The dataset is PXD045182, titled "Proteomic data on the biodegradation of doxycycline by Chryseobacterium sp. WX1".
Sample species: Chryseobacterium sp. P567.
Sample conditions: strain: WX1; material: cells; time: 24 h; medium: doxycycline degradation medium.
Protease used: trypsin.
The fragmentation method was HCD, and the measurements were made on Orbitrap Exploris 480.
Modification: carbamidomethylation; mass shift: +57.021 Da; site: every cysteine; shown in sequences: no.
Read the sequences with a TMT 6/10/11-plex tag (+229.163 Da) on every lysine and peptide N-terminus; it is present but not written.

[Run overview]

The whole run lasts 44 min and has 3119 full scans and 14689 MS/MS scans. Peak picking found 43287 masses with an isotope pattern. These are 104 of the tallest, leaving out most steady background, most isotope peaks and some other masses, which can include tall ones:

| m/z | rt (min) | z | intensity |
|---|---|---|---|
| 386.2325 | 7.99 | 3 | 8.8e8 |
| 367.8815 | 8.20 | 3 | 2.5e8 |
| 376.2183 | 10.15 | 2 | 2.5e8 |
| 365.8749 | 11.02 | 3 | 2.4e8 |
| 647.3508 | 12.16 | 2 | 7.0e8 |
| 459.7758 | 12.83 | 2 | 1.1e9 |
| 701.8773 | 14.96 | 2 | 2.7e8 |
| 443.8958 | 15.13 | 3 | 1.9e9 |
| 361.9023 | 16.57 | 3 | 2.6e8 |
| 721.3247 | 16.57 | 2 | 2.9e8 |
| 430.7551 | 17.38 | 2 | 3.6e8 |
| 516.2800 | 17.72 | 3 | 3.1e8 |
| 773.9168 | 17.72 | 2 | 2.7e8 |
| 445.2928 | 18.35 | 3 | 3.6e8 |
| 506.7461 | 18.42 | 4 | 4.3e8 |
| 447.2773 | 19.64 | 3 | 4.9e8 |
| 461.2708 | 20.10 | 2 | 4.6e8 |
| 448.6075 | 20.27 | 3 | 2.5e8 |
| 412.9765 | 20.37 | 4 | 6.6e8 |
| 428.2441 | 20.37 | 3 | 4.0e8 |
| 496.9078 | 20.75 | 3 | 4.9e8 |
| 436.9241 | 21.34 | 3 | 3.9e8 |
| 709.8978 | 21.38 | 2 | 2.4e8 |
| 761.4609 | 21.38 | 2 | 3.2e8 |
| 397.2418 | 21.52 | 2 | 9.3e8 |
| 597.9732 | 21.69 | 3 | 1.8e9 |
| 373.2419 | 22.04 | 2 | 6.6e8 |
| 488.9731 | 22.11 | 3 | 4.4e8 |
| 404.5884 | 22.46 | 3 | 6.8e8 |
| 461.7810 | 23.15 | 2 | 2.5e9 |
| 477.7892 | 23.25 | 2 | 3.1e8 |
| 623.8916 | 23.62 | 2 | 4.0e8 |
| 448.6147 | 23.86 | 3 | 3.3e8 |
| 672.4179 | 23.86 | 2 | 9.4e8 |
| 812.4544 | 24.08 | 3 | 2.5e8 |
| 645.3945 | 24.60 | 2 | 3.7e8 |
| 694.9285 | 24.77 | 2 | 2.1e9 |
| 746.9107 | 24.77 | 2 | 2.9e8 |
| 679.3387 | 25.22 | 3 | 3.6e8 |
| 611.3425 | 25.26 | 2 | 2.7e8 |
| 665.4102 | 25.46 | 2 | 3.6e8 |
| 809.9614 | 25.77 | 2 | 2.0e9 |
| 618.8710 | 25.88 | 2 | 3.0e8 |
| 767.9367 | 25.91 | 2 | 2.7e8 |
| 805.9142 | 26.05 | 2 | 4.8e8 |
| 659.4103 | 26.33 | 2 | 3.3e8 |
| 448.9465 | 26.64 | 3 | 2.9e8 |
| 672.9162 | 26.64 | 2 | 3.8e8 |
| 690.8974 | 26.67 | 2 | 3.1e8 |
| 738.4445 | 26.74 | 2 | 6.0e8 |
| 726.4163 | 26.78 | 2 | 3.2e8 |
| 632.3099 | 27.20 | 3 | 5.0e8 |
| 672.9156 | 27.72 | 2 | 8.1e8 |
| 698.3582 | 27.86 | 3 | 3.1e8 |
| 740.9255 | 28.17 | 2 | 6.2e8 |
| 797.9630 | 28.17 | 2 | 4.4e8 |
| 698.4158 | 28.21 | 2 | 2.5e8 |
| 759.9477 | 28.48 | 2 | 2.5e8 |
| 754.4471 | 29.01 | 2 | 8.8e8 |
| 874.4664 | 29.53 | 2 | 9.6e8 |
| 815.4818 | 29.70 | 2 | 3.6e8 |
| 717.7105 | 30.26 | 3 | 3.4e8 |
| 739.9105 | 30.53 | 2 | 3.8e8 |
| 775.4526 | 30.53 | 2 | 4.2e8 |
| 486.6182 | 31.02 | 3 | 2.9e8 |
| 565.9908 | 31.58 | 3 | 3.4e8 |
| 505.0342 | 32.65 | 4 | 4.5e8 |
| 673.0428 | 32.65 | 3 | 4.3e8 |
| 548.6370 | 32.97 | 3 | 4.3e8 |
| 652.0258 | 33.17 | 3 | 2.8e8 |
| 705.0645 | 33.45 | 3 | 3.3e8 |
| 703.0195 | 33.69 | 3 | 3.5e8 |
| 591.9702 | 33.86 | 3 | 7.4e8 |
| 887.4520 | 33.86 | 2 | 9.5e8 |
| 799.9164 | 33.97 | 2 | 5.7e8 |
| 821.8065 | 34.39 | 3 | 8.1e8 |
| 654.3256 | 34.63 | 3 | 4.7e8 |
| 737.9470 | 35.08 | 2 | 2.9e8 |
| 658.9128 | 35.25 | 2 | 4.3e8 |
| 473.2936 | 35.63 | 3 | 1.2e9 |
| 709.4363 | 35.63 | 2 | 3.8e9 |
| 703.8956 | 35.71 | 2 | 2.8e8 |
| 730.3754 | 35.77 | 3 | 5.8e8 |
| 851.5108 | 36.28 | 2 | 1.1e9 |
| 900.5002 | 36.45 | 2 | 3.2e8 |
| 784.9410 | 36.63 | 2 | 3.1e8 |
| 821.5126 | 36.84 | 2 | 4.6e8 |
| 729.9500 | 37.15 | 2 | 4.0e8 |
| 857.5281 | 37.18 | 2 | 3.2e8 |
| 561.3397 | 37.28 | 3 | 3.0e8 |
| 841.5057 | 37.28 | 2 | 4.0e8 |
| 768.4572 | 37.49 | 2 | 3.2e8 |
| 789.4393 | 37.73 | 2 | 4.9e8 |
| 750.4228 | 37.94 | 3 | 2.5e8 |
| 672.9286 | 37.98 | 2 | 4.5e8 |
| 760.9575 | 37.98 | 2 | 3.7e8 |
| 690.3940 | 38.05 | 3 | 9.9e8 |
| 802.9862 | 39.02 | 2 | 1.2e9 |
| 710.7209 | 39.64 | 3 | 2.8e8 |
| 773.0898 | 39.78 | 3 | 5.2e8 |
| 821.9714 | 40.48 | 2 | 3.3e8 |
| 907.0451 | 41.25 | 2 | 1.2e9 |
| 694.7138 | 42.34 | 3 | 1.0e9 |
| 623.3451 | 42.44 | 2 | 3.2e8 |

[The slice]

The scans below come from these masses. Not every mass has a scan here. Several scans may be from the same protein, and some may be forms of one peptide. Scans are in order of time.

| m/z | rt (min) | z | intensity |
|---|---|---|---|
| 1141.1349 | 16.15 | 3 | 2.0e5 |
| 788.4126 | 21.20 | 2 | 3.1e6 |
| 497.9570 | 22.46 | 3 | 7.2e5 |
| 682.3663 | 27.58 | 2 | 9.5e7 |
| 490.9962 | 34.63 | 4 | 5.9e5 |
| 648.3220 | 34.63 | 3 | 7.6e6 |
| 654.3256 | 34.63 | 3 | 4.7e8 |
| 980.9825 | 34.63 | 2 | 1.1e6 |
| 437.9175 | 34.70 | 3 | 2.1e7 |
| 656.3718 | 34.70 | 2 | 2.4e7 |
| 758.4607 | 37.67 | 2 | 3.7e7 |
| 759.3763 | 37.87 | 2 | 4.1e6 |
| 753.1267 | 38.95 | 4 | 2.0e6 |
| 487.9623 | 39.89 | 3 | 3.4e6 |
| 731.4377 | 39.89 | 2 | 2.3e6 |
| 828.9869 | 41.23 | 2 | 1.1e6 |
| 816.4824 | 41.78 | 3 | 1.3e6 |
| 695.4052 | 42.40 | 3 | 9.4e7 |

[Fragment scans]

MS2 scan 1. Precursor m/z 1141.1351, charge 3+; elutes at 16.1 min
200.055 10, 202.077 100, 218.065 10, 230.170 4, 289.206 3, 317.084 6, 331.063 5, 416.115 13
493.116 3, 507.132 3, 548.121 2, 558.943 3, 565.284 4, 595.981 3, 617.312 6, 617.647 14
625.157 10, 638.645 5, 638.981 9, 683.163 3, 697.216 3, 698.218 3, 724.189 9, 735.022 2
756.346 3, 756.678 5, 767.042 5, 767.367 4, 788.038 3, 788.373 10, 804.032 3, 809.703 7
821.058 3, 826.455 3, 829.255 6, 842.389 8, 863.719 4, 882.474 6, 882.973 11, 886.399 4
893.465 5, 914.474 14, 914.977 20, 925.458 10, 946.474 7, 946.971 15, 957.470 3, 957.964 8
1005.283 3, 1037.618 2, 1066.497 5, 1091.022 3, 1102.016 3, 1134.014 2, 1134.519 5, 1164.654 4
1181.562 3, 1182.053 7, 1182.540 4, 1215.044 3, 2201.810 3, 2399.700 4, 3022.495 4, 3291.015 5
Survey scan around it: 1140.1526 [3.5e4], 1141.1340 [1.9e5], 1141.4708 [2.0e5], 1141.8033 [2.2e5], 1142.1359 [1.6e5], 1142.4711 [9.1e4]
Peak annotations: nothing assigned
Suggested sequence: no peptide assigned

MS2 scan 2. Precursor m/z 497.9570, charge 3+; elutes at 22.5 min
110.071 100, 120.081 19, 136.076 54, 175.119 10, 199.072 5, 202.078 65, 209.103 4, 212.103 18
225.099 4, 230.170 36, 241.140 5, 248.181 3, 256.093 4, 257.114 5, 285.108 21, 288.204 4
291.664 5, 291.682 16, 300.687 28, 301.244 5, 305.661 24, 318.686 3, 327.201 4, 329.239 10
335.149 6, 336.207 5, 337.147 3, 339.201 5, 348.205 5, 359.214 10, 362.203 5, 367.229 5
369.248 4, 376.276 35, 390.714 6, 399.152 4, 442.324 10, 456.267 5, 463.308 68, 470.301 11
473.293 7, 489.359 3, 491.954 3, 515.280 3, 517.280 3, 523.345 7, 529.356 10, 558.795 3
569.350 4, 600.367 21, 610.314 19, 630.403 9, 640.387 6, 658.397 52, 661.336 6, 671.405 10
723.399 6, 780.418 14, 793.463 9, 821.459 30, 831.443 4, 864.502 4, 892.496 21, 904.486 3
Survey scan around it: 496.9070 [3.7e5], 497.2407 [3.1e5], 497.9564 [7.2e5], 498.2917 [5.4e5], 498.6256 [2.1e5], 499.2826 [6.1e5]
Peak annotations:
| m/z | ion |
|---|---|
| 376.276 | y1 +K |
| 463.308 | y2 +S |
| 600.367 | y3 +H |
| 300.687 | y3²⁺ |
| 671.405 | y4 +A |
| 336.207 | y4²⁺ |
| 329.239 | b1 +V |
| 442.324 | b2 +I |
| 529.356 | b3 +S |
| 658.397 | b4 +E |
| 821.459 | b5 +Y |
| 892.496 | b6 +A |
| 515.280 | b7²⁺ +H |
| 558.795 | b8²⁺ +S |
| 291.682 | y3-H2O²⁺ |
| 327.201 | y4-H2O²⁺ |
| 640.387 | b4-H2O |
| 301.244 | a1 |
| 630.403 | a4 |
| 793.463 | a5 |
| 864.502 | a6 |
| 491.954 | prec-H2O³⁺ |
| 209.103 | int AH |
| 225.099 | int HS |
| 110.071 | Imm-H |
| 136.076 | Imm-Y |
| 230.170 | cleaved tag |
Suggested sequence: VISEYAHSK, probability 99%

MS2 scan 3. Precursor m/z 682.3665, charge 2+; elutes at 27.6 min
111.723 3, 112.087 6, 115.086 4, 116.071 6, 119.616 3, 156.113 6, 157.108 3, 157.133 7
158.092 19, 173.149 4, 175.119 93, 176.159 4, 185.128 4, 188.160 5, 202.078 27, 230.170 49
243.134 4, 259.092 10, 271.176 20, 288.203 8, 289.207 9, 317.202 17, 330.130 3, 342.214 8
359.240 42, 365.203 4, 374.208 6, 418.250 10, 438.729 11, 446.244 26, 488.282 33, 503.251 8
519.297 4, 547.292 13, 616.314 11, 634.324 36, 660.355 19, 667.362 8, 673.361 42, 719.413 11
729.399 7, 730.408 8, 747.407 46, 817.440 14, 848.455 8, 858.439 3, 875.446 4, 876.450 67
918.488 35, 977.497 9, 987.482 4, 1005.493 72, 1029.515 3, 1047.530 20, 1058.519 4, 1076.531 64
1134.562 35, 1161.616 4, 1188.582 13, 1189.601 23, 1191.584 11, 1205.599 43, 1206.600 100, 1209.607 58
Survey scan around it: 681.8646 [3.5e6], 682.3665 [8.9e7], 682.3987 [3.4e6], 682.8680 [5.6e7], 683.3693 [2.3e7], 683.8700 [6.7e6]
Peak annotations:
| m/z | ion |
|---|---|
| 175.119 | y1 +R |
| 288.203 | y2 +L |
| 359.240 | y3 +A |
| 488.282 | y4 +E |
| 730.408 | y6 +LE |
| 817.440 | y7 +S |
| 918.488 | y8 +T |
| 1047.530 | y9 +E |
| 317.202 | b1 +S |
| 446.244 | b2 +E |
| 547.292 | b3 +T |
| 634.324 | b4 +S |
| 747.407 | b5 +L |
| 876.450 | b6 +E |
| 1005.493 | b7 +E |
| 1076.531 | b8 +A |
| 157.108 | y1-H2O |
| 158.092 | y1-NH3 |
| 271.176 | y2-NH3 |
| 342.214 | y3-NH3 |
| 1029.515 | y9-H2O |
| 616.314 | b4-H2O |
| 729.399 | b5-H2O |
| 858.439 | b6-H2O |
| 987.482 | b7-H2O |
| 1058.519 | b8-H2O |
| 289.207 | a1 |
| 418.250 | a2 |
| 519.297 | a3 |
| 719.413 | a5 |
| 848.455 | a6 |
| 977.497 | a7 |
| 673.361 | prec-H2O²⁺ |
| 157.133 | int AL-CO |
| 185.128 | int AL |
| 243.134 | int LE |
| 259.092 | int EE |
| 330.130 | int EEA |
| 112.087 | Imm-R-NH3 |
| 230.170 | cleaved tag |
Suggested sequence: SETSLEEALR, probability 99%

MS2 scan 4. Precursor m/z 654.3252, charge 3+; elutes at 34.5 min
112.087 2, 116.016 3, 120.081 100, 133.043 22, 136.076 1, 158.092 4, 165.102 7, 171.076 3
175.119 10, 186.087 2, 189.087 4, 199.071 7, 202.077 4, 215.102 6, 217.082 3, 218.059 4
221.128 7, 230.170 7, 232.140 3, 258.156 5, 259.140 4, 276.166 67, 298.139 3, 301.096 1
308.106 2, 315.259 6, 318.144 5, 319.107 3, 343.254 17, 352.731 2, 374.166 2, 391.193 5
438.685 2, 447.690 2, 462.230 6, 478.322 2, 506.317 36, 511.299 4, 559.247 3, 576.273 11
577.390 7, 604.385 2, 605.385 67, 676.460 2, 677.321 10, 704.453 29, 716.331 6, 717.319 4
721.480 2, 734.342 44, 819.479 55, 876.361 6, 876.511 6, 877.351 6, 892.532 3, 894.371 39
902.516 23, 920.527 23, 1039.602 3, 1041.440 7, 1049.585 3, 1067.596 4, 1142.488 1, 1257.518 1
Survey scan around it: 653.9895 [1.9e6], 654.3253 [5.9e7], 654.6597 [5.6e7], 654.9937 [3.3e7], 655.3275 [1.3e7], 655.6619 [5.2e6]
Peak annotations:
| m/z | ion |
|---|---|
| 175.119 | y1 +R |
| 276.166 | y2 +T |
| 391.193 | y3 +D |
| 462.230 | y4 +A |
| 576.273 | y5 +N |
| 677.321 | y6 +T |
| 734.342 | y7 +G |
| 894.371 | y8 +C |
| 447.690 | y8²⁺ |
| 1041.440 | y9 +F |
| 1142.488 | y10 +T |
| 1257.518 | y11 +D |
| 343.254 | b1 +I |
| 506.317 | b2 +Y |
| 605.385 | b3 +V |
| 704.453 | b4 +V |
| 819.479 | b5 +D |
| 920.527 | b6 +T |
| 1067.596 | b7 +F |
| 158.092 | y1-NH3 |
| 258.156 | y2-H2O |
| 259.140 | y2-NH3 |
| 374.166 | y3-NH3 |
| 559.247 | y5-NH3 |
| 716.331 | y7-H2O |
| 717.319 | y7-NH3 |
| 876.361 | y8-H2O |
| 877.351 | y8-NH3 |
| 438.685 | y8-H2O²⁺ |
| 902.516 | b6-H2O |
| 1049.585 | b7-H2O |
| 315.259 | a1 |
| 478.322 | a2 |
| 577.390 | a3 |
| 676.460 | a4 |
| 892.532 | a6 |
| 1039.602 | a7 |
| 186.087 | int NA |
| 189.087 | int DT-CO |
| 199.071 | int DT-H2O |
| 215.102 | int VD |
| 217.082 | int DT |
| 218.059 | int CG |
| 301.096 | int CGT-H2O |
| 308.106 | int FC |
| 319.107 | int CGT |
| 112.087 | Imm-R-NH3 |
| 120.081 | Imm-F |
| 133.043 | Imm-C(cam) |
| 136.076 | Imm-Y |
| 230.170 | cleaved tag |
Suggested sequence: IYVVDTFCGTNADTR, probability 99%

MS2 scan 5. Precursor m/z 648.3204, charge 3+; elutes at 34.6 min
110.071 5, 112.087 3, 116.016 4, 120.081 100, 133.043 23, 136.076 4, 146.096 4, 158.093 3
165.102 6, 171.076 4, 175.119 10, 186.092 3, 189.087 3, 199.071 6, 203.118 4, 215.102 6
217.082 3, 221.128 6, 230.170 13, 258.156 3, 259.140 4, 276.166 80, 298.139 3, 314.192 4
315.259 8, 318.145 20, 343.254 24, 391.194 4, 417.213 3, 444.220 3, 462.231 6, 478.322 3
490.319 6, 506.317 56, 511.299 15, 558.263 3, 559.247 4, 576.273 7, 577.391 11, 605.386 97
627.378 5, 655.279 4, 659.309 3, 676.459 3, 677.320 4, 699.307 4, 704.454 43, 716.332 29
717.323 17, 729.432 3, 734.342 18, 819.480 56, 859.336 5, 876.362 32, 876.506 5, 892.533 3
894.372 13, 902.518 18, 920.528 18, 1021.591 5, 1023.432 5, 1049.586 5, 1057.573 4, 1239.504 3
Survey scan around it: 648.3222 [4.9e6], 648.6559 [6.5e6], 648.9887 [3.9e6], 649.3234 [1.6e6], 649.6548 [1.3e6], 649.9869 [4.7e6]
Peak annotations: nothing assigned
Suggested sequence: no peptide assigned

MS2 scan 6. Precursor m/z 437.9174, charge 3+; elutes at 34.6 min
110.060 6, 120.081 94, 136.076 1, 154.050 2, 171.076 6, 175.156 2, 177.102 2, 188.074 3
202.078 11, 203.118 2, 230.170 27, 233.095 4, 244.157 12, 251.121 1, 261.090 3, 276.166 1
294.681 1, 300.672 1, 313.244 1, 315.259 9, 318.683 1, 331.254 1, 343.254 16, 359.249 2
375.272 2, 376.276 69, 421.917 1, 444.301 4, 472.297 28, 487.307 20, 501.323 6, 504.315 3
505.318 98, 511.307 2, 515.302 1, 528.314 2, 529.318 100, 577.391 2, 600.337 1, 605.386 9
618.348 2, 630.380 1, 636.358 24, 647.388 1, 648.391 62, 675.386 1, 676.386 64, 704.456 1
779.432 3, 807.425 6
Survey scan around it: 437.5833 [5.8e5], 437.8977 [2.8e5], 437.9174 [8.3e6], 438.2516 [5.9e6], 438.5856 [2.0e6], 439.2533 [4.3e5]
Peak annotations:
| m/z | ion |
|---|---|
| 376.276 | y1 +K |
| 505.318 | y2 +E |
| 636.358 | y3 +M |
| 318.683 | y3²⁺ |
| 343.254 | b1 +L |
| 472.297 | b2 +E |
| 529.318 | b3 +G |
| 676.386 | b4 +F |
| 807.425 | b5 +M |
| 359.249 | y1-NH3 |
| 487.307 | y2-H2O |
| 244.157 | y2-H2O²⁺ |
| 618.348 | y3-H2O |
| 511.307 | b3-H2O |
| 315.259 | a1 |
| 444.301 | a2 |
| 501.323 | a3 |
| 648.391 | a4 |
| 779.432 | a5 |
| 233.095 | int ME-CO |
| 261.090 | int ME |
| 120.081 | Imm-F |
| 230.170 | cleaved tag |
Suggested sequence: LEGFMEK, probability 90%

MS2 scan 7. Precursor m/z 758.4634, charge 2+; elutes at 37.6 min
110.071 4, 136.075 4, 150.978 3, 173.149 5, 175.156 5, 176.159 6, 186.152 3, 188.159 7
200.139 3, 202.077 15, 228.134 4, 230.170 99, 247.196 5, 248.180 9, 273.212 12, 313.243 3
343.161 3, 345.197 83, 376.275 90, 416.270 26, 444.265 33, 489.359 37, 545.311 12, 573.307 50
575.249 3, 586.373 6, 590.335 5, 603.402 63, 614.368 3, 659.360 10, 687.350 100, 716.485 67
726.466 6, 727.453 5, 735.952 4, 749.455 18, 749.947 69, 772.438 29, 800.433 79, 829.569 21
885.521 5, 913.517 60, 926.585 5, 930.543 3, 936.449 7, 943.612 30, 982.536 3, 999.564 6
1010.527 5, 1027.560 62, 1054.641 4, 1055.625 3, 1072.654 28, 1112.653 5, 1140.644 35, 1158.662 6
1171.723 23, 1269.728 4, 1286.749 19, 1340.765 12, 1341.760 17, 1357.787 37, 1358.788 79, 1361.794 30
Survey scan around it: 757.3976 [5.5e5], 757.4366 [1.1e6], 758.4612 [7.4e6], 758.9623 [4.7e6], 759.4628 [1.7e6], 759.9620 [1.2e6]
Peak annotations:
| m/z | ion |
|---|---|
| 376.275 | y1 +K |
| 489.359 | y2 +I |
| 603.402 | y3 +N |
| 716.485 | y4 +L |
| 829.569 | y5 +I |
| 943.612 | y6 +N |
| 1072.654 | y7 +E |
| 1171.723 | y8 +V |
| 345.197 | b1 +D |
| 444.265 | b2 +V |
| 573.307 | b3 +E |
| 687.350 | b4 +N |
| 800.433 | b5 +I |
| 913.517 | b6 +L |
| 1027.560 | b7 +N |
| 1140.644 | b8 +I |
| 926.585 | y6-NH3 |
| 1054.641 | y7-H2O |
| 1055.625 | y7-NH3 |
| 1010.527 | b7-NH3 |
| 416.270 | a2 |
| 545.311 | a3 |
| 772.438 | a5 |
| 885.521 | a6 |
| 999.564 | a7 |
| 1112.653 | a8 |
| 749.455 | prec-H2O²⁺ |
| 749.947 | prec-NH3²⁺ |
| 200.139 | int NI-CO |
| 228.134 | int NI |
| 343.161 | int VEN |
| 230.170 | cleaved tag |
Suggested sequence: DVENILNIK, probability 50% or DVENLLNIK, probability 50%
I/L variants: identical fragment masses.

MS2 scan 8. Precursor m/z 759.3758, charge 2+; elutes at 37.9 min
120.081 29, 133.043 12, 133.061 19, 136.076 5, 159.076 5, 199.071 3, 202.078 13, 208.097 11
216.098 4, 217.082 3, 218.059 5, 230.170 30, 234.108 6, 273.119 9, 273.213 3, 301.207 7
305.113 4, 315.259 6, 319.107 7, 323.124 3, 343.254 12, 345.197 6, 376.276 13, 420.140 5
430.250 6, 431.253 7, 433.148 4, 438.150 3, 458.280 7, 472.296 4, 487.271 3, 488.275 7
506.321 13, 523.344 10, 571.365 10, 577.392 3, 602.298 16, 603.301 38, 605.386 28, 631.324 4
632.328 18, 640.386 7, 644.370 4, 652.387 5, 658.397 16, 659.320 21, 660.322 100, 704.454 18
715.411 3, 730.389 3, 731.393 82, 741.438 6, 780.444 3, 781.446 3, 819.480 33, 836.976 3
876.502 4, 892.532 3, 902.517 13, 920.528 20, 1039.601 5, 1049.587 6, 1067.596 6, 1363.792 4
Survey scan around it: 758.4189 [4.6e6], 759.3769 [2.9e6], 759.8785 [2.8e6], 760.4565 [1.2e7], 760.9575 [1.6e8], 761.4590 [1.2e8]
Compared with scan 4, the neutral mass is about 443.22 Da lighter. Recurring here: scan 4's b1, b2, b3, b4, b5, b6 and b7. Shifted by that mass: that scan's y5 to 133.061 (y1 here), y6 to 234.108 (y2 here).
Peak annotations:
| m/z | ion |
|---|---|
| 133.061 | y1 +N |
| 234.108 | y2 +T |
| 343.254 | b1 +I |
| 506.321 | b2 +Y |
| 605.386 | b3 +V |
| 704.454 | b4 +V |
| 819.480 | b5 +D |
| 920.528 | b6 +T |
| 1067.596 | b7 +F |
| 216.098 | y2-H2O |
| 217.082 | y2-NH3 |
| 273.119 | y3-H2O |
| 433.148 | y4-H2O |
| 902.517 | b6-H2O |
| 1049.587 | b7-H2O |
| 315.259 | a1 |
| 577.392 | a3 |
| 892.532 | a6 |
| 1039.601 | a7 |
| 319.107 | int CGT |
| 120.081 | Imm-F |
| 133.043 | Imm-C(cam) |
| 136.076 | Imm-Y |
| 230.170 | cleaved tag |
Suggested sequence: IYVVDTFCGTN, probability 99%

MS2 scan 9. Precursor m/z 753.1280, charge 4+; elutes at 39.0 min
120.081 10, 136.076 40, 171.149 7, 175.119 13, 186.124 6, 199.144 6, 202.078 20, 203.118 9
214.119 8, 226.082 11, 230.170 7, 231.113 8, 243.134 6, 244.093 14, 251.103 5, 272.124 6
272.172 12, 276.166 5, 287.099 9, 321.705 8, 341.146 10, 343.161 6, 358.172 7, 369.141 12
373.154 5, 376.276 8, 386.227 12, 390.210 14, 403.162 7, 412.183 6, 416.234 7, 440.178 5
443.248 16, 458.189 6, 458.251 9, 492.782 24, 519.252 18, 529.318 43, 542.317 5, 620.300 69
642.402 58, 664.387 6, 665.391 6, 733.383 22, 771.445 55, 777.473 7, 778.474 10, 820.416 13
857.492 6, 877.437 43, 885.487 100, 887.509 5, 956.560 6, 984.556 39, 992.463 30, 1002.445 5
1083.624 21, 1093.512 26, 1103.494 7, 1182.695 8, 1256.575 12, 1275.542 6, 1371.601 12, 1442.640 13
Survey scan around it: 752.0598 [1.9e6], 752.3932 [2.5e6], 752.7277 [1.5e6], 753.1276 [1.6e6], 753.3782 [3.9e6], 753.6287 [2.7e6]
Peak annotations:
| m/z | ion |
|---|---|
| 175.119 | y1 +R |
| 276.166 | y2 +T |
| 390.210 | y3 +N |
| 519.252 | y4 +E |
| 620.300 | y5 +T |
| 733.383 | y6 +I |
| 820.416 | y7 +S |
| 877.437 | y8 +G |
| 992.463 | y9 +D |
| 1093.512 | y10 +T |
| 1256.575 | y11 +Y |
| 1371.601 | y12 +D |
| 1442.640 | y13 +A |
| 416.234 | b2 +DA |
| 529.318 | b3 +L |
| 642.402 | b4 +L |
| 771.445 | b5 +E |
| 885.487 | b6 +N |
| 984.556 | b7 +V |
| 1083.624 | b8 +V |
| 1182.695 | b9 +V |
| 857.492 | a6 |
| 956.560 | a7 |
| 171.149 | int VV-CO |
| 186.124 | int NV-CO |
| 199.144 | int VV |
| 214.119 | int NV |
| 226.082 | int EN-H2O |
| 243.134 | int LE |
| 244.093 | int EN |
| 272.124 | int N(deam)GV |
| 287.099 | int NN(deam)G |
| 343.161 | int ENV |
| 136.076 | Imm-Y |
| 230.170 | cleaved tag |
Suggested sequence: DALLENVVVNN(deam)GVADYTDGSITENTR, probability 75% or DALLENVVVN(deam)NGVADYTDGSITENTR, probability 10%

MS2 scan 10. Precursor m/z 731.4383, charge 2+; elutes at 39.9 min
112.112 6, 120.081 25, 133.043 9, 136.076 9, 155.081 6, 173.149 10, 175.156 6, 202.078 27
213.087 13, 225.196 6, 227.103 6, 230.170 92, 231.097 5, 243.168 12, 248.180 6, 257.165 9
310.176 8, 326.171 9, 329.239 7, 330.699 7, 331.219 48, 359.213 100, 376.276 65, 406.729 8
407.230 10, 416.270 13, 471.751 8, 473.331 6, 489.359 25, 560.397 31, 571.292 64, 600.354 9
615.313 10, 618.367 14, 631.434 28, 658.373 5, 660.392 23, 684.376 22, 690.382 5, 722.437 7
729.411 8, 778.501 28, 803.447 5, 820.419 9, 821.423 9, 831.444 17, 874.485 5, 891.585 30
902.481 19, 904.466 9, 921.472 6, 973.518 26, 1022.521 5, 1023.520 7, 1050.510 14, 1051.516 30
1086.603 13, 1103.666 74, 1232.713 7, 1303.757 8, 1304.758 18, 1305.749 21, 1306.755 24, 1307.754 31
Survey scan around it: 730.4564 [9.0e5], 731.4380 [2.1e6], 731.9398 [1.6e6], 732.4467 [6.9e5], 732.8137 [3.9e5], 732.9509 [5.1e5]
Peak annotations:
| m/z | ion |
|---|---|
| 376.276 | y1 +K |
| 489.359 | y2 +I |
| 560.397 | y3 +A |
| 631.434 | y4 +A |
| 778.501 | y5 +F |
| 891.585 | y6 +I |
| 1103.666 | y8 +PD |
| 359.213 | b1 +E |
| 571.292 | b3 +PD |
| 684.376 | b4 +I |
| 831.444 | b5 +F |
| 902.481 | b6 +A |
| 973.518 | b7 +A |
| 1086.603 | b8 +I |
| 331.219 | a1 |
| 803.447 | a5 |
| 874.485 | a6 |
| 722.437 | prec-H2O²⁺ |
| 213.087 | int PD |
| 326.171 | int PDI |
| 615.313 | int PDIFAA |
| 120.081 | Imm-F |
| 230.170 | cleaved tag |
Suggested sequence: EPDIFAAIK, probability 99%

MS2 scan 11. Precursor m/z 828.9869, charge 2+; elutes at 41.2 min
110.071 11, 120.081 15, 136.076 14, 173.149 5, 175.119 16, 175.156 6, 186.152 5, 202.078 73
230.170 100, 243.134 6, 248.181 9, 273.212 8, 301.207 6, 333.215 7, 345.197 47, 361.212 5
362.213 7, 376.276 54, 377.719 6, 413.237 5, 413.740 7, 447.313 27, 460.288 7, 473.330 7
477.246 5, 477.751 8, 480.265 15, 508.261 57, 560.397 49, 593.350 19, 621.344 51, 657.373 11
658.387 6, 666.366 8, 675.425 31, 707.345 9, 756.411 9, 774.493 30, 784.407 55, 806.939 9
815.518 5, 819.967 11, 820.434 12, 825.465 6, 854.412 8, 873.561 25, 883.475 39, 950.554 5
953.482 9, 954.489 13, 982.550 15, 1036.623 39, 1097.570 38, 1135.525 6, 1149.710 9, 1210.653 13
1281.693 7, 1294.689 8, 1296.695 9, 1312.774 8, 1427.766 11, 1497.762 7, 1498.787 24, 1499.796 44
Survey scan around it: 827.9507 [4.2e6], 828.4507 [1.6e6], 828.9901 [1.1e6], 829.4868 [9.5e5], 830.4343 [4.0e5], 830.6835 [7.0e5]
Peak annotations:
| m/z | ion |
|---|---|
| 376.276 | y1 +K |
| 447.313 | y2 +A |
| 560.397 | y3 +L |
| 675.425 | y4 +D |
| 774.493 | y5 +V |
| 873.561 | y6 +V |
| 1036.623 | y7 +Y |
| 1149.710 | y8 +I |
| 1312.774 | y9 +Y |
| 345.197 | b1 +D |
| 508.261 | b2 +Y |
| 621.344 | b3 +I |
| 784.407 | b4 +Y |
| 883.475 | b5 +V |
| 982.550 | b6 +V |
| 1097.570 | b7 +D |
| 1210.653 | b8 +L |
| 1281.693 | b9 +A |
| 480.265 | a2 |
| 593.350 | a3 |
| 756.411 | a4 |
| 136.076 | Imm-Y |
| 230.170 | cleaved tag |
Suggested sequence: DYIYVVDLAK, probability 99%

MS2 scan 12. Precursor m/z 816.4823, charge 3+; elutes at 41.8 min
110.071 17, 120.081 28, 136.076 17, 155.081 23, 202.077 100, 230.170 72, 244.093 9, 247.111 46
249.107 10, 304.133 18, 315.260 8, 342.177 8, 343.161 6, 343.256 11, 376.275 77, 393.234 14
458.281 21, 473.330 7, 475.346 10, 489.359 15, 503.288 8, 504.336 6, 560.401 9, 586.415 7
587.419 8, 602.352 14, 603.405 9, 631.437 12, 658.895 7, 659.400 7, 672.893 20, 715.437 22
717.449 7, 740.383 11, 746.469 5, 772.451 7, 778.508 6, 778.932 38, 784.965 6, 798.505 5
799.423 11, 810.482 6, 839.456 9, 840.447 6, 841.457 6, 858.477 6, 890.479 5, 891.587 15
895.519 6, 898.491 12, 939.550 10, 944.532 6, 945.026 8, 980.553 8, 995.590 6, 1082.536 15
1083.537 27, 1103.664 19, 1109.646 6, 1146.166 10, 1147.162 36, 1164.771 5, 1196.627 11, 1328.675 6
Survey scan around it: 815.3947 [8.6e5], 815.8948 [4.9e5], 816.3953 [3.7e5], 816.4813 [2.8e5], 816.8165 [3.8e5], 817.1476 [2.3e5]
Against scan 10, the neutral mass is about 985.56 Da heavier. Recurring here: that scan's y1, y2, y3, y4, y5, y6 and y8.
Peak annotations:
| m/z | ion |
|---|---|
| 376.275 | y1 +K |
| 489.359 | y2 +I |
| 560.401 | y3 +A |
| 631.437 | y4 +A |
| 778.508 | y5 +F |
| 891.587 | y6 +I |
| 1103.664 | y8 +PD |
| 895.519 | y12²⁺ |
| 995.590 | y14²⁺ +LS |
| 343.256 | b1 +I |
| 458.281 | b2 +D |
| 858.477 | b6 |
| 672.893 | b8²⁺ +KE |
| 778.932 | b10²⁺ +PD |
| 944.532 | b13²⁺ +IFA |
| 315.260 | a1 |
| 810.482 | prec-H2O³⁺ |
| 120.081 | Imm-F |
| 230.170 | cleaved tag |
| 945.026 | b13²⁺ M+1 |
Suggested sequence: IDLSAEKEPDIFAAIK, probability 99%

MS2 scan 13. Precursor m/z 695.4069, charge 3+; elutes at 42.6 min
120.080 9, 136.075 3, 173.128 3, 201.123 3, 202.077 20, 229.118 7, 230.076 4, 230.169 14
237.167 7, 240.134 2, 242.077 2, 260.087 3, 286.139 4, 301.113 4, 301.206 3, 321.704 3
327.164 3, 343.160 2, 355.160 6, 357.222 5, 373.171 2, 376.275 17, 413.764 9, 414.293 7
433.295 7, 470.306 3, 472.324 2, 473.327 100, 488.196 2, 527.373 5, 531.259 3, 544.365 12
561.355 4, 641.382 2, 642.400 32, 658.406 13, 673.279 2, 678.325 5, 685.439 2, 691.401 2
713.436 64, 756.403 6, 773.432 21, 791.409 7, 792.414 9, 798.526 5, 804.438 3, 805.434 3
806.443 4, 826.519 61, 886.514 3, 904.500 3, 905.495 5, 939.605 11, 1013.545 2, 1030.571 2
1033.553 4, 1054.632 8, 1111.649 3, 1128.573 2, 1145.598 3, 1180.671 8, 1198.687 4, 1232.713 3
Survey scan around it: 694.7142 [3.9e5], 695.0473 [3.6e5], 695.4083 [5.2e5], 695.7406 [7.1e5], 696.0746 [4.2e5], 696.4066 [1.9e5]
Peak annotations:
| m/z | ion |
|---|---|
| 376.275 | y1 +K |
| 473.327 | y2 +P |
| 237.167 | y2²⁺ |
| 544.365 | y3 +A |
| 658.406 | y4 +N |
| 773.432 | y5 +D |
| 886.514 | y6 +I |
| 1030.571 | y8 +GS |
| 1145.598 | y9 +D |
| 301.206 | b1 +A |
| 414.293 | b2 +I |
| 527.373 | b3 +I |
| 642.400 | b4 +D |
| 713.436 | b5 +A |
| 826.519 | b6 +I |
| 939.605 | b7 +I |
| 1054.632 | b8 +D |
| 1111.649 | b9 +G |
| 1198.687 | b10 +S |
| 641.382 | y4-NH3 |
| 756.403 | y5-NH3 |
| 1013.545 | y8-NH3 |
| 1128.573 | y9-NH3 |
| 1180.671 | b10-H2O |
| 685.439 | a5 |
| 798.526 | a6 |
| 173.128 | int SI-CO |
| 201.123 | int SI |
| 229.118 | int ID |
| 230.076 | int DN |
| 242.077 | int DGS-H2O |
| 260.087 | int DGS |
| 286.139 | int IDG |
| 301.113 | int DNA |
| 343.160 | int IDN |
| 373.171 | int IDGS |
| 230.169 | cleaved tag |
Suggested sequence: AIIDAIIDGSIDNAPK, probability 99%

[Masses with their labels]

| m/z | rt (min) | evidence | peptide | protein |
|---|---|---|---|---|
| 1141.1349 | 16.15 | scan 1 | unlabelled | - |
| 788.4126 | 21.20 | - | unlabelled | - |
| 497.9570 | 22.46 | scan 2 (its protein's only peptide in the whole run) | VISEYAHSK | Serine acetyltransferase (A0A1Z3W0F6) (rests on one peptide) |
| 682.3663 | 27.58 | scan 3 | SETSLEEALR | galE |
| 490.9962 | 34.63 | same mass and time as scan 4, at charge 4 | IYVVDTFCGTNADTR | pckA |
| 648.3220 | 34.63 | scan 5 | unlabelled | - |
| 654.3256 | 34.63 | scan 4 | IYVVDTFCGTNADTR | pckA |
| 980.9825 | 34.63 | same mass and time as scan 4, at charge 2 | IYVVDTFCGTNADTR | pckA |
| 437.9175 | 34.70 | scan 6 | LEGFMEK | PhoH-like protein (A0A411DI91) |
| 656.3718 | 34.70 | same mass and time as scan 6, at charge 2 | LEGFMEK | PhoH-like protein (A0A411DI91) |
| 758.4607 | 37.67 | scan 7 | DVENILNIK (I or L uncertain) | PhoH-like protein (A0A411DI91) |
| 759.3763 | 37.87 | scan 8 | IYVVDTFCGTN | pckA |
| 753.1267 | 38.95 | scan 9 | DALLENVVVNN(deam)GVADYTDGSITENTR (uncertain) | pckA |
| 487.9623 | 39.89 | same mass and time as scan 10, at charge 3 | EPDIFAAIK | pckA |
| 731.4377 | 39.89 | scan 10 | EPDIFAAIK | pckA |
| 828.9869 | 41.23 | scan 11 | DYIYVVDLAK | galE |
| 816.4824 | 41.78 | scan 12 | IDLSAEKEPDIFAAIK | pckA |
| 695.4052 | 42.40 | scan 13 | AIIDAIIDGSIDNAPK | a variant or close relative of pckA |

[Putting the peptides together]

- Scans 3 and 11: 2 peptides of UDP-glucose 4-epimerase (galE, A0A411DM85, Chryseobacterium indologenes). These scans cover residues 231-240 and 317-326 of its 340 residues.
- Scans 4, 8, 9, 10, 12 and 13: 6 peptides of Phosphoenolpyruvate carboxykinase (ATP) (pckA, A0A411DR61, Chryseobacterium indologenes) or of its close relatives.
- Scans 6 and 7: 2 peptides of PhoH-like protein (EU348_02480, A0A411DI91, Chryseobacterium indologenes). These scans cover residues 76-84 and 201-207 of its 319 residues.